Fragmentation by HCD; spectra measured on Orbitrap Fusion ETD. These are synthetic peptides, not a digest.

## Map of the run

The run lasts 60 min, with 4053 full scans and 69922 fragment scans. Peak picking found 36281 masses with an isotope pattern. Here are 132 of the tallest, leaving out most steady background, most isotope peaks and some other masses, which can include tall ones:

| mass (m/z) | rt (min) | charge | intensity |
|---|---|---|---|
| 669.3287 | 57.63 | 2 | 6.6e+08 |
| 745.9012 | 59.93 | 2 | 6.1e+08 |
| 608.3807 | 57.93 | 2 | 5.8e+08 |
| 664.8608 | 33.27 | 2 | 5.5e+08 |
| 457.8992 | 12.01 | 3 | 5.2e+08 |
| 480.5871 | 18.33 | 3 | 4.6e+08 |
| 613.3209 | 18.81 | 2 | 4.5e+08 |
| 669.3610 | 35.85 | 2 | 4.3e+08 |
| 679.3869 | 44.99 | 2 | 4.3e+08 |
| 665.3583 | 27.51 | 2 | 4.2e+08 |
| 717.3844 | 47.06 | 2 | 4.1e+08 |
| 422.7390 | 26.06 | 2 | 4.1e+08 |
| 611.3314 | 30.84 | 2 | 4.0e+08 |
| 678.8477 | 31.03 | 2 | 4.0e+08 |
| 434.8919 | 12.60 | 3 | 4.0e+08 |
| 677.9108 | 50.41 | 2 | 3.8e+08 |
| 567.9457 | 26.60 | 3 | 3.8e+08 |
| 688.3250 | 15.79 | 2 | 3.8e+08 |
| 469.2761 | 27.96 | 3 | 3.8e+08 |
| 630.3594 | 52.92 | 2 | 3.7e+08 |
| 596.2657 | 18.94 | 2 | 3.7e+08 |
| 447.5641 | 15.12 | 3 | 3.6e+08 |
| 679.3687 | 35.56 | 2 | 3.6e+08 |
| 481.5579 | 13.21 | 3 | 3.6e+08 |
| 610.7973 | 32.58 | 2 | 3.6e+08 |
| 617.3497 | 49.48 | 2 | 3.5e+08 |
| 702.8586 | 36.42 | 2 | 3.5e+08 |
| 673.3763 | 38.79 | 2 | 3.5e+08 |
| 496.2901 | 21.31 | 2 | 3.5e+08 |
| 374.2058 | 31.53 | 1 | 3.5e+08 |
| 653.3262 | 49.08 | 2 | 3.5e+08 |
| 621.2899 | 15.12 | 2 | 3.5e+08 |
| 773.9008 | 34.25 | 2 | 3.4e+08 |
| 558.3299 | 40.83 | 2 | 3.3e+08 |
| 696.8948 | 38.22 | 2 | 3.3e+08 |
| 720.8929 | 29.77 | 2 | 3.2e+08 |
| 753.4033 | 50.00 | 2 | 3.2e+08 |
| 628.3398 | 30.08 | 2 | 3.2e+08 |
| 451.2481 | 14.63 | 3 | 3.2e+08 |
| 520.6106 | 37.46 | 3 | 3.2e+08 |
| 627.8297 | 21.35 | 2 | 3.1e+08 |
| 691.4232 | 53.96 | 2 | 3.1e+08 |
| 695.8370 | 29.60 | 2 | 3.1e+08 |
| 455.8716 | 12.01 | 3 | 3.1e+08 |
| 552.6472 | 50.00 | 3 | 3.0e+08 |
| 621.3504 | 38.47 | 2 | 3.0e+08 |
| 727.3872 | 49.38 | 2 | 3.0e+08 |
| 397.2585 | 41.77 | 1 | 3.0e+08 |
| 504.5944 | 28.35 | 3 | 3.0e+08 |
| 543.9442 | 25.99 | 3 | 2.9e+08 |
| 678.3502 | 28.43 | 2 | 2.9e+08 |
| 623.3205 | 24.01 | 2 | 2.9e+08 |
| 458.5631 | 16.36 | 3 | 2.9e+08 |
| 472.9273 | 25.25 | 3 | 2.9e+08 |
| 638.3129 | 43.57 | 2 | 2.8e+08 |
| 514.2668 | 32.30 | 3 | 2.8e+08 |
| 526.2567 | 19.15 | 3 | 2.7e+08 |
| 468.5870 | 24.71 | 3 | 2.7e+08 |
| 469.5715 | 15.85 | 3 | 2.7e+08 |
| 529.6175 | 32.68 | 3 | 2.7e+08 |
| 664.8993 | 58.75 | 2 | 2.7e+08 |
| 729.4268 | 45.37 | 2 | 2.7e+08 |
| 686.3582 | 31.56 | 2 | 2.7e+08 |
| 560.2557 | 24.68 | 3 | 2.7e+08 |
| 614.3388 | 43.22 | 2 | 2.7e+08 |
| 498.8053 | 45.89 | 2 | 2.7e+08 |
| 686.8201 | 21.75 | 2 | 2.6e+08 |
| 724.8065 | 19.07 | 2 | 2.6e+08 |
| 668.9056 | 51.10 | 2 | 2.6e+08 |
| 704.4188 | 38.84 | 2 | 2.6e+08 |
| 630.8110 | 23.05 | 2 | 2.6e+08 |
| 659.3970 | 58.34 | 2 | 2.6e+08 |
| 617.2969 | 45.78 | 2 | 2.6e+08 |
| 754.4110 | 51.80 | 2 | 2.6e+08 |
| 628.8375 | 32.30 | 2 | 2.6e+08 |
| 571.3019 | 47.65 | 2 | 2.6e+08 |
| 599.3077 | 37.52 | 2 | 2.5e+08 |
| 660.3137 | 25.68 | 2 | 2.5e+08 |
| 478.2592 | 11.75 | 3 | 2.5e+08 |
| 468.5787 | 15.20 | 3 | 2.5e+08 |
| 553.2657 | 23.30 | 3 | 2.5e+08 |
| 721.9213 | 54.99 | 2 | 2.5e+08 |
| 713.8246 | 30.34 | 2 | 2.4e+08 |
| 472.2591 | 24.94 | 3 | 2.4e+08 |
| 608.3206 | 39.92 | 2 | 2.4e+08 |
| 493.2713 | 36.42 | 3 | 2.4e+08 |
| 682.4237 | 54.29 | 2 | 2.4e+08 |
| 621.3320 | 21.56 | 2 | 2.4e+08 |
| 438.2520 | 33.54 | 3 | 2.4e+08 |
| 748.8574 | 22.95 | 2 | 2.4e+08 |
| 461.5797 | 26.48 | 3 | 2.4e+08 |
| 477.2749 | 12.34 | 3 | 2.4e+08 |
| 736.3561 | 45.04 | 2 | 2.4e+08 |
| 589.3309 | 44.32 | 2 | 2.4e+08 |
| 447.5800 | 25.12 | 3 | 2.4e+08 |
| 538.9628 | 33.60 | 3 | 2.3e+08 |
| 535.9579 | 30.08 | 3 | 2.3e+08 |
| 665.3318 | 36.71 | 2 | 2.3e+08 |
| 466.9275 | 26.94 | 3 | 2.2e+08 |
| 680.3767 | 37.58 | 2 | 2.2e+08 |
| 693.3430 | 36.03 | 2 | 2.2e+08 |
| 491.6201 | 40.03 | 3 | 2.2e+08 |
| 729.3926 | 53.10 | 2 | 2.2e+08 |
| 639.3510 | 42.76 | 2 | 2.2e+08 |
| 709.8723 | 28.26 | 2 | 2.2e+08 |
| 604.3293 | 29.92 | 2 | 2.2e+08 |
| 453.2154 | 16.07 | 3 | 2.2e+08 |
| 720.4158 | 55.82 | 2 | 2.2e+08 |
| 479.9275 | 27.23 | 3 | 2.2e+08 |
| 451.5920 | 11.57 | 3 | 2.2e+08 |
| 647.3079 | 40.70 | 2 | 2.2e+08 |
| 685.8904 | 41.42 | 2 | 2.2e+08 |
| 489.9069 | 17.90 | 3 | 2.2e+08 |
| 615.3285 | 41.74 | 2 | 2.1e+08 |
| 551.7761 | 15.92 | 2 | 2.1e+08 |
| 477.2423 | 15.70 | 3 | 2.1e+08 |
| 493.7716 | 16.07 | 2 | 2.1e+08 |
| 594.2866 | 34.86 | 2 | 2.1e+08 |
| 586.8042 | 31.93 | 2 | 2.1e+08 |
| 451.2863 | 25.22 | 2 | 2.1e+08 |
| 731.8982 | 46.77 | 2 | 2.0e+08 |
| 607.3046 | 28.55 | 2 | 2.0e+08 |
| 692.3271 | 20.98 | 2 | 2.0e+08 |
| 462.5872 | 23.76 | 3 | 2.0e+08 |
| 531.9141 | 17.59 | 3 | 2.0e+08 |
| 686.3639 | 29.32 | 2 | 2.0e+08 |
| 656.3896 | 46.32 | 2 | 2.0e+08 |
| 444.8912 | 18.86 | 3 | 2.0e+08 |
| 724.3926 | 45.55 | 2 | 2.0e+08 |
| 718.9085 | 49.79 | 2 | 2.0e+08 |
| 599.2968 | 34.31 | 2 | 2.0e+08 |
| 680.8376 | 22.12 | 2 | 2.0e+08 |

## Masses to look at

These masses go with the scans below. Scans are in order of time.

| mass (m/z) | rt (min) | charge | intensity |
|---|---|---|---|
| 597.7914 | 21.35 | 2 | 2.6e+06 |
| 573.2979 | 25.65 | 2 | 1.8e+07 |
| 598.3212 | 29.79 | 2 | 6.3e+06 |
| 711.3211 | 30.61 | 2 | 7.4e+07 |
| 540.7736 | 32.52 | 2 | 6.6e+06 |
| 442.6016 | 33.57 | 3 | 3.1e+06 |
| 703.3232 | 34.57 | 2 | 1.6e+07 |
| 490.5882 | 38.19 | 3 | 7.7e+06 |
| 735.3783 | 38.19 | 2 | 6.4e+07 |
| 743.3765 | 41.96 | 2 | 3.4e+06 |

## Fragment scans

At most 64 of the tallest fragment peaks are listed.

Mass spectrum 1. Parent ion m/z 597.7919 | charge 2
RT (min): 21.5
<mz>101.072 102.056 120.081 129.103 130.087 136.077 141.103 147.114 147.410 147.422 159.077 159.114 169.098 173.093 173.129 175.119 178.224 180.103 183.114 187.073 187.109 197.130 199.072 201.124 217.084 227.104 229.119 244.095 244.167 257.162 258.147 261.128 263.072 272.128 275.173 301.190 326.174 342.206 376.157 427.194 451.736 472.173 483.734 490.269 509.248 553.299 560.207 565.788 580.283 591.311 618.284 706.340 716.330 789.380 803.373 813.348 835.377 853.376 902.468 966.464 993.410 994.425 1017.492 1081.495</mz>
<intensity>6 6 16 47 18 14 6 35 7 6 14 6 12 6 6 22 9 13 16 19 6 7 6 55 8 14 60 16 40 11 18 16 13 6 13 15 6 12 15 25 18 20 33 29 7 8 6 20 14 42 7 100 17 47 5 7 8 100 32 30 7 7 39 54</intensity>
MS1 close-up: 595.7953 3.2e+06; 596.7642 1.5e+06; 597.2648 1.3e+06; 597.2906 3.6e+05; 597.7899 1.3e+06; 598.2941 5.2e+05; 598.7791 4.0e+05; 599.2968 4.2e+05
Assignment: IDIM[Oxidation]DTSQQK
How sure: 99%
Assignments:
y1 147.114
y2 275.173
y4 490.269
y5 591.311
y6 706.340
y7 853.376
y7++ 427.194
y8 966.464
y8++ 483.734
y9 1081.495
b2 229.119
b3 342.206
y1-H2O 129.103
y1-NH3 130.087
y2-H2O 257.162
y2-NH3 258.147
y7-CH4SO 789.380
y8-CH4SO 902.468
y8-CH4SO++ 451.736
y9-CH4SO 1017.492
a2 201.124
precursor-CH4SO++ 565.788
int. DT-H2O 199.072
int. DT 217.084
int. IM[Oxidation] 261.128
int. M[Oxidation]D 263.072
int. DIM[Oxidation] 376.157
Q immonium 101.072

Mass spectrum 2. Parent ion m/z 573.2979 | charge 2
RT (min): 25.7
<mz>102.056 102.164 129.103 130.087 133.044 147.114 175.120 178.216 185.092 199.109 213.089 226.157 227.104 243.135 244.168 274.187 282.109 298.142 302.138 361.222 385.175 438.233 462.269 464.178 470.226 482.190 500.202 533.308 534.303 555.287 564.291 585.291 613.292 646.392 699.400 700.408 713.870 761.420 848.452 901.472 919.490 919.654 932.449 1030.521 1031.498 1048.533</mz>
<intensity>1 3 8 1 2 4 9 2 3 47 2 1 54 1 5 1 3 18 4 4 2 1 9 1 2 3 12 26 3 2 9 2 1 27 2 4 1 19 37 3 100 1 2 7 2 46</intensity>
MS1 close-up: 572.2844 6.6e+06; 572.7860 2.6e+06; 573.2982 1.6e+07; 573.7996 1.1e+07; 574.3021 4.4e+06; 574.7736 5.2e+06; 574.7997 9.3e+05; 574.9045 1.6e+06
Assignment: PEASDIATSVR
How sure: 99%
Assignments:
y1 175.120
y2 274.187
y3 361.222
y4 462.269
y5 533.308
y6 646.392
y7 761.420
y8 848.452
y9 919.490
y10 1048.533
b2 227.104
b3 298.142
b4 385.175
b5 500.202
b6 613.292
y9-H2O 901.472
y10-H2O 1030.521
y10-NH3 1031.498
b5-H2O 482.190
a2 199.109
a6 585.291
precursor-H2O++ 564.291
E immonium 102.056
y5 iso1 534.303

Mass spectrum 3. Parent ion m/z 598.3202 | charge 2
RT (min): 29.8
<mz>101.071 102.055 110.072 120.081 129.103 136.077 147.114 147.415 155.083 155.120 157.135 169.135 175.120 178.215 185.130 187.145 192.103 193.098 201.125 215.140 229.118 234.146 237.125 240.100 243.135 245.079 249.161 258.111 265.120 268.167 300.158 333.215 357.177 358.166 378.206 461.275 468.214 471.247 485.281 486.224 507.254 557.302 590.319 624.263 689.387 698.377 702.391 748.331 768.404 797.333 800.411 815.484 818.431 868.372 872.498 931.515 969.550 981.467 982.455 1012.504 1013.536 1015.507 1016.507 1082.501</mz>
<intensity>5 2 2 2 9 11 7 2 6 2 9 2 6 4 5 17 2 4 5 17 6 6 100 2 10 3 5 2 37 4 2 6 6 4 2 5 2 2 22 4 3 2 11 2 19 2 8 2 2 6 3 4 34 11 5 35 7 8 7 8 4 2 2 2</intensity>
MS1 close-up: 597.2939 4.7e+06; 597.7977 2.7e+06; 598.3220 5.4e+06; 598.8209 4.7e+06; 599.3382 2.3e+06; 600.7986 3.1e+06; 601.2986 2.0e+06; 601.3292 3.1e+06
Assignment: TYIEVEQVSK
How sure: 99%
Assignments:
y1 147.114
y2 234.146
y3 333.215
y4 461.275
y5 590.319
y6 689.387
y7 818.431
y8 931.515
b2 265.120
b3 378.206
y1-H2O 129.103
a2 237.125
int. EV-CO 201.125
int. IE-CO 215.140
int. EV 229.118
int. EQ-H2O 240.100
int. IE 243.135
int. EQ 258.111
int. VEQ 357.177
int. EVE 358.166
int. IEVE 471.247
int. EVEQ 486.224
Q immonium 101.071
E immonium 102.055
Y immonium 136.077

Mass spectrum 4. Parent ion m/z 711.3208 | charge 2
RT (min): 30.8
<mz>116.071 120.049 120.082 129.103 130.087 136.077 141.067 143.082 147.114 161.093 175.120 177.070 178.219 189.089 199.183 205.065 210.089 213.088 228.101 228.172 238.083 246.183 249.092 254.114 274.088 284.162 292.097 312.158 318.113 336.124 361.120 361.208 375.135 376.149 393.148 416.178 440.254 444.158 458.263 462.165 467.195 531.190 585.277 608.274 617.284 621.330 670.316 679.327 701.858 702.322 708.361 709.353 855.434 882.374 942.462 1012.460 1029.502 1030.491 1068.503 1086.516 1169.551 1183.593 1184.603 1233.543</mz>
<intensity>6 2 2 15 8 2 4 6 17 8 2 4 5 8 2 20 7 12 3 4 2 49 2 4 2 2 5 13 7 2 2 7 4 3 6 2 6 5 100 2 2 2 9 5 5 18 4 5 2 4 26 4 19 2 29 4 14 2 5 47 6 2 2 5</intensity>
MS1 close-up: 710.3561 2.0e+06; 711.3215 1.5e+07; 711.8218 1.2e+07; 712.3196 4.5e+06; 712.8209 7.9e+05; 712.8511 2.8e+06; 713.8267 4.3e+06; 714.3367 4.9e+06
Assignment: STM[Oxidation]GSSFSYPDVK
How sure: 99%
Assignments:
y1 147.114
y2 246.183
y3 361.208
y4 458.263
y5 621.330
y6 708.361
y7 855.434
y8 942.462
y9 1029.502
y10 1086.516
y11 1233.543
y11++ 617.284
b2 189.089
b3 336.124
b4 393.148
y1-H2O 129.103
y1-NH3 130.087
y2-H2O 228.172
y4-H2O 440.254
y9-NH3 1012.460
y10-H2O 1068.503
y11-CH4SO 1169.551
y11-CH4SO++ 585.277
y11-H2O++ 608.274
b3-H2O 318.113
b4-H2O 375.135
b5-CH4SO 416.178
b5-H2O 462.165
a2 161.093
precursor-CH4SO++ 679.327
precursor-H2O++ 702.322
int. M[Oxidation]G-CO 177.070
int. M[Oxidation]G 205.065
int. PD 213.088
int. TM[Oxidation] 249.092
int. M[Oxidation]GS-H2O 274.088
int. M[Oxidation]GS 292.097
int. PDV 312.158
int. YPD 376.149
F immonium 120.082
Y immonium 136.077
y6 iso1 709.353
y9 iso1 1030.491

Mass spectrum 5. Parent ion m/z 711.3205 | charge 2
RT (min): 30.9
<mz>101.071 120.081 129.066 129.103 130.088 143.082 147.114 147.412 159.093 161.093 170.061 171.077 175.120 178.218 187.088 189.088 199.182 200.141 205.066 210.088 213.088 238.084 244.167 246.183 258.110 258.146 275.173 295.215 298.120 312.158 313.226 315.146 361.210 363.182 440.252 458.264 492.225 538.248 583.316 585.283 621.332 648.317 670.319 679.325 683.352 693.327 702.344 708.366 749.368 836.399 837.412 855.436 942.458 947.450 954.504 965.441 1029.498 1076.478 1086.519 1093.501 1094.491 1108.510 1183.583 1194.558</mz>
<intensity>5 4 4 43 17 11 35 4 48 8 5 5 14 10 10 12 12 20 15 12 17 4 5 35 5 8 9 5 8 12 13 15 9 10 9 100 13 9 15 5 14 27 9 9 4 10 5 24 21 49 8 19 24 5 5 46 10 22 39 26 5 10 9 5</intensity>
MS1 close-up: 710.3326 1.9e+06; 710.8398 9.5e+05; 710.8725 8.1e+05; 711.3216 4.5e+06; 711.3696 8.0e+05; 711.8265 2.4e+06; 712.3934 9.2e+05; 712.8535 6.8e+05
Same precursor as scan 4 and at about the same time. The peaks in common include that scan's y3, y4, y5, y6, y7, y8, y9 and y10.
Assignment: STM[Oxidation]GSSFSYPDVK
How sure: 99%
Assignments:
y1 147.114
y2 246.183
y3 361.210
y4 458.264
y5 621.332
y6 708.366
y7 855.436
y8 942.458
y9 1029.498
y10 1086.519
b2 189.088
y1-H2O 129.103
y1-NH3 130.088
y4-H2O 440.252
y7-H2O 837.412
b2-H2O 171.077
a2 161.093
precursor-CH4SO++ 679.325
int. PDV 312.158
F immonium 120.081
Looks chimeric with: AAWQESTGVEMGR, 2+, precursor 711.33. Ions: b2 143.082, y1 175.120, y3 363.182, y4 492.225, y6 648.317, y7 749.368, y8 836.399, y9 965.441, y10 1093.501

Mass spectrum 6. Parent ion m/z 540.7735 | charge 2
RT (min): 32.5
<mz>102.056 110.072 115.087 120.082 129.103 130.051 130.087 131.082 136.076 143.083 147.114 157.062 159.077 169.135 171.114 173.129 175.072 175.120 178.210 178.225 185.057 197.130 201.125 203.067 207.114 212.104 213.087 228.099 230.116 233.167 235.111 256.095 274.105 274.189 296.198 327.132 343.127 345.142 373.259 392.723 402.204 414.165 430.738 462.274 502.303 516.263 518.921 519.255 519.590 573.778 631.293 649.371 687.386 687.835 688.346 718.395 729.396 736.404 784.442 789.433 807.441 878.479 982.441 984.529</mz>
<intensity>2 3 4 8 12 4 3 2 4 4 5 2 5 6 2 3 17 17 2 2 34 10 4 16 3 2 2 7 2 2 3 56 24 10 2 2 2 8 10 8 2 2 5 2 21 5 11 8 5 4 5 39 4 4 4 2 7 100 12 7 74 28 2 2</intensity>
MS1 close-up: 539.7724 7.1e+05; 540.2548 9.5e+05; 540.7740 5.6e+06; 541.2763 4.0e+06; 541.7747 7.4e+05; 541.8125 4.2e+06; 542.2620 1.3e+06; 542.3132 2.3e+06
Assignment: DSAASFEVVR
How sure: 99%
Assignments:
y1 175.120
y2 274.189
y3 373.259
y4 502.303
y5 649.371
y6 736.404
y7 807.441
y8 878.479
b2 203.067
b3 274.105
b4 345.142
y6-H2O 718.395
y7-H2O 789.433
y8-H2O++ 430.738
b2-H2O 185.057
b3-H2O 256.095
b4-H2O 327.132
b5-H2O 414.165
a2 175.072
int. AA-CO 115.087
int. SA-CO 131.082
int. AA 143.083
int. SA 159.077
int. SF-CO 207.114
int. SAA-H2O 212.104
int. SAA 230.116
int. SF 235.111
E immonium 102.056
F immonium 120.082

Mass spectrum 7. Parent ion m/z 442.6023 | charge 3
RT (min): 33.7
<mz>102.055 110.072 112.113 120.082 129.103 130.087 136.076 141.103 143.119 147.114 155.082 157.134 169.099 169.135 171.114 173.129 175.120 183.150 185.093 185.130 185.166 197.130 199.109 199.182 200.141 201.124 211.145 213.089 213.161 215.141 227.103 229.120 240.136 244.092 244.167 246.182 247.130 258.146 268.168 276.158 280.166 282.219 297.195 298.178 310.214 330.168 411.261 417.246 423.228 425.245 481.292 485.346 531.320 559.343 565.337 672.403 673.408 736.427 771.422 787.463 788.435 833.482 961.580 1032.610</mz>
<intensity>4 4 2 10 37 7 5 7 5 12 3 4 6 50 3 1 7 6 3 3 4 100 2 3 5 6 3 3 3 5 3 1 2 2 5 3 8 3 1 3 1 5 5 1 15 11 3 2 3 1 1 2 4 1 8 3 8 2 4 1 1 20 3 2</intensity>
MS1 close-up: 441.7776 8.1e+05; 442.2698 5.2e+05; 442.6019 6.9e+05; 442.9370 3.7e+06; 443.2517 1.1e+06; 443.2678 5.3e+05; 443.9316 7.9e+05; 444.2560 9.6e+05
Assignment: PVPAKPTVLFEK
How sure: 99%
Assignments:
y1 147.114
y2 276.158
y3 423.228
y6 736.427
y7 833.482
y7++ 417.246
y8 961.580
y8++ 481.292
y9 1032.610
y10++ 565.337
b2 197.130
y1-H2O 129.103
y1-NH3 130.087
y2-H2O 258.146
b7-H2O 673.408
a2 169.135
int. PA-CO 141.103
int. PA 169.099
int. PT-CO 171.114
int. TV-CO 173.129
int. VL-CO 185.166
int. PT 199.109
int. AK 200.141
int. TV 201.124
int. VL 213.161
int. VPA 268.168
int. PTV-H2O 280.166
int. PAK 297.195
int. PTV 298.178
int. PTVL 411.261
E immonium 102.055
F immonium 120.082

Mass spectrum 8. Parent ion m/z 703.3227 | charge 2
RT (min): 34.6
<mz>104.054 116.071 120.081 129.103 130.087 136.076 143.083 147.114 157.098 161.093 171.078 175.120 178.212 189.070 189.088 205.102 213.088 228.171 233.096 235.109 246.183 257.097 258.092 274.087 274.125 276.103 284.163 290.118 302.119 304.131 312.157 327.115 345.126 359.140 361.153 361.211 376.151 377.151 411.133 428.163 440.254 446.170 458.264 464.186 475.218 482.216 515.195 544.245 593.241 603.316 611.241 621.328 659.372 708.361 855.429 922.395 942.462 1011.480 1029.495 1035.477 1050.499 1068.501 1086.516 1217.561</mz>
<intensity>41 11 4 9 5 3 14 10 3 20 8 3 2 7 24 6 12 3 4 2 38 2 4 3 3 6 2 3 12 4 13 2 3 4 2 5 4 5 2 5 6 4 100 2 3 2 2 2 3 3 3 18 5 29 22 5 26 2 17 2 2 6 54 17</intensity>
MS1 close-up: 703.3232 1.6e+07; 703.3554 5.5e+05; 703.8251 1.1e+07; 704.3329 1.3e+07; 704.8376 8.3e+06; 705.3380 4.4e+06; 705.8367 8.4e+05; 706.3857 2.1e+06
Compared with scan 5, this peptide measures about 16.00 Da lighter. Recurring here: scan 5's y3, y4, y5, y6, y7, y8, y9 and y10.
Assignment: STMGSSFSYPDVK
How sure: 99%
Assignments:
y1 147.114
y2 246.183
y3 361.211
y4 458.264
y5 621.328
y6 708.361
y7 855.429
y8 942.462
y9 1029.495
y10 1086.516
y11 1217.561
b2 189.088
b4 377.151
b5 464.186
y1-H2O 129.103
y1-NH3 130.087
y2-H2O 228.171
y4-H2O 440.254
y5-H2O 603.316
y9-H2O 1011.480
y10-H2O 1068.501
b2-H2O 171.078
b3-H2O 302.119
b4-H2O 359.140
b5-H2O 446.170
a2 161.093
int. MG 189.070
int. TM-CO 205.102
int. PD 213.088
int. TM 233.096
int. SF 235.109
int. MGS-H2O 258.092
int. MGS 276.103
int. TMG 290.118
int. PDV 312.157
int. YPD 376.151
int. YPDV 475.218
M immonium 104.054
F immonium 120.081
Y immonium 136.076

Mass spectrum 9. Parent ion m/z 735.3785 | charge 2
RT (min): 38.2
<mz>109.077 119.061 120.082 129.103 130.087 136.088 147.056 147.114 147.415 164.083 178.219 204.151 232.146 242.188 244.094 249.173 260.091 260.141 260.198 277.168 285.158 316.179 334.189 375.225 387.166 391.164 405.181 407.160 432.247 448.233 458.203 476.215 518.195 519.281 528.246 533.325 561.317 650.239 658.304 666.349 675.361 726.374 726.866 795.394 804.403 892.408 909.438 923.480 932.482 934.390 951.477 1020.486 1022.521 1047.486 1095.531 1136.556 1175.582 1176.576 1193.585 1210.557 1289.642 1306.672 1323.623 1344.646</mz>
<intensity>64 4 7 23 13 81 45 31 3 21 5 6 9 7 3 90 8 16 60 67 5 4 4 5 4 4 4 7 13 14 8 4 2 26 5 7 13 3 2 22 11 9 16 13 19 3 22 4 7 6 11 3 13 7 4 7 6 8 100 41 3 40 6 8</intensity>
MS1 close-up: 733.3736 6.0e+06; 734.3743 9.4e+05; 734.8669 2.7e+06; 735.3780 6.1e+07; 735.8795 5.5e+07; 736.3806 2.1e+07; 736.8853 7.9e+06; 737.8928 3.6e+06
Assignment: [Delta:H(2)C(2)]-HIGNLNEFSGDLK
How sure: 60%
Assignments:
y1 147.114
y2 260.198
y3 375.225
y4 432.247
y5 519.281
y6 666.349
y7 795.394
y8 909.438
y9 1022.521
y10 1136.556
y11 1193.585
y12 1306.672
b1 164.083
b2 277.168
b3 334.189
b4 448.233
b5 561.317
b6 675.361
b7 804.403
b8 951.477
b10 1095.531
b11 1210.557
y1-H2O 129.103
y1-NH3 130.087
y2-H2O 242.188
y8-NH3 892.408
y11-H2O 1175.582
y12-NH3 1289.642
b3-H2O 316.179
a1 136.088
a2 249.173
a5 533.325
a8 923.480
precursor-H2O++ 726.374
precursor-NH3++ 726.866
int. NE 244.094
int. SGD 260.091
int. IGN 285.158
int. NEF 391.164
int. FSGD 407.160
F immonium 120.082
y11-H2O iso1 1176.576

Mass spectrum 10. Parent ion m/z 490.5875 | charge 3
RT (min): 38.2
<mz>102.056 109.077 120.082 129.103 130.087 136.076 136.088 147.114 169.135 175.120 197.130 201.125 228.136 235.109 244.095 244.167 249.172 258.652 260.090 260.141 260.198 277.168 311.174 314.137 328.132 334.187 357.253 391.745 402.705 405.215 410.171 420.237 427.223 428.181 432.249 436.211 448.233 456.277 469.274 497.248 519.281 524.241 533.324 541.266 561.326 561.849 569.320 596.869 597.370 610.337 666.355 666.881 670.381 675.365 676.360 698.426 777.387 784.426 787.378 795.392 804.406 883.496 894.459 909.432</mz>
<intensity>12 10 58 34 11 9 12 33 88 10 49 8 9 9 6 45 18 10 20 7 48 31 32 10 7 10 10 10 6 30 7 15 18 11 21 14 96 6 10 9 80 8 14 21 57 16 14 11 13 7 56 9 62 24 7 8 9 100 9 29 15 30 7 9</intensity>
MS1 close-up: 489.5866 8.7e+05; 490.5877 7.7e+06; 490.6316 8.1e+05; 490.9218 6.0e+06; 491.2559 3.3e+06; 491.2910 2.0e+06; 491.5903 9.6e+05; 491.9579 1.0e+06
Assignment: [Delta:H(2)C(2)]-HIGNLNEFSGDLK
How sure: 65%
Assignments:
y1 147.114
y2 260.198
y4 432.249
y5 519.281
y5++ 260.141
y6 666.355
y7 795.392
y8 909.432
b2 277.168
b3 334.187
b4 448.233
b5 561.326
b6 675.365
b7 804.406
b7++ 402.705
y1-H2O 129.103
y1-NH3 130.087
y7-H2O 777.387
b7-NH3 787.378
a1 136.088
a2 249.172
a4 420.237
a5 533.324
int. NL 228.136
int. FS 235.109
int. NE 244.095
int. SGD 260.090
E immonium 102.056
F immonium 120.082
b6 iso1 676.360

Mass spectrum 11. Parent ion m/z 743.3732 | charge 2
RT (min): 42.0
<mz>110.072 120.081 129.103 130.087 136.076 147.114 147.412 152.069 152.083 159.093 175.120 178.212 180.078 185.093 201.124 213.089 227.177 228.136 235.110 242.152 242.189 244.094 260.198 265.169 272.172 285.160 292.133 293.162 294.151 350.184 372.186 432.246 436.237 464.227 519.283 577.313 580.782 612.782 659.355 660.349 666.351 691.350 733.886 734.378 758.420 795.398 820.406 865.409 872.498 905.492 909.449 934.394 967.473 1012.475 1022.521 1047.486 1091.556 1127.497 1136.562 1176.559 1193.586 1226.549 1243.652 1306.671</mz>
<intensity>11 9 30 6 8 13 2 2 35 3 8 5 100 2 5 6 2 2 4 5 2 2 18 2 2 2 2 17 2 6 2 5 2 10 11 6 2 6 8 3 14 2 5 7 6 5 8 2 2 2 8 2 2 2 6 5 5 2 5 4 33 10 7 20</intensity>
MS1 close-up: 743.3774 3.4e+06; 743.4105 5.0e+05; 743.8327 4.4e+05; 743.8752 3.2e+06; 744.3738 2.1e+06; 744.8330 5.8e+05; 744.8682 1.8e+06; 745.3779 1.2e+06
Assignment: [Acetyl]-HIGNLNEFSGDLK
How sure: 85%
Assignments:
y1 147.114
y2 260.198
y4 432.246
y5 519.283
y6 666.351
y7 795.398
y9 1022.521
y10 1136.562
y11 1193.586
y12 1306.671
b1 180.078
b2 293.162
b3 350.184
b4 464.227
b5 577.313
b6 691.350
b7 820.406
b8 967.473
b11 1226.549
y1-H2O 129.103
y1-NH3 130.087
y2-H2O 242.189
y11-NH3 1176.559
a1 152.083
a2 265.169
a4 436.237
int. NL 228.136
int. FS 235.110
int. NE 244.094
int. IGN 285.160
int. FSG 292.133
H immonium 110.072
F immonium 120.081

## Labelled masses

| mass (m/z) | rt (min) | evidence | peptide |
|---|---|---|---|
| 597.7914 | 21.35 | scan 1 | IDIM[Oxidation]DTSQQK |
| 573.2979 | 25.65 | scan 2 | PEASDIATSVR |
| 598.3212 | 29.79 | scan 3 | TYIEVEQVSK |
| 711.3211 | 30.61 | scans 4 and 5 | STM[Oxidation]GSSFSYPDVK |
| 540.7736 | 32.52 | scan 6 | DSAASFEVVR |
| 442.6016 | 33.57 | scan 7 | PVPAKPTVLFEK |
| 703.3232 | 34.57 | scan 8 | STMGSSFSYPDVK |
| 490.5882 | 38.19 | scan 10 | [Delta:H(2)C(2)]-HIGNLNEFSGDLK (uncertain) |
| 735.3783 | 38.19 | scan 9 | [Delta:H(2)C(2)]-HIGNLNEFSGDLK (uncertain) |
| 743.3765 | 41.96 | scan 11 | [Acetyl]-HIGNLNEFSGDLK |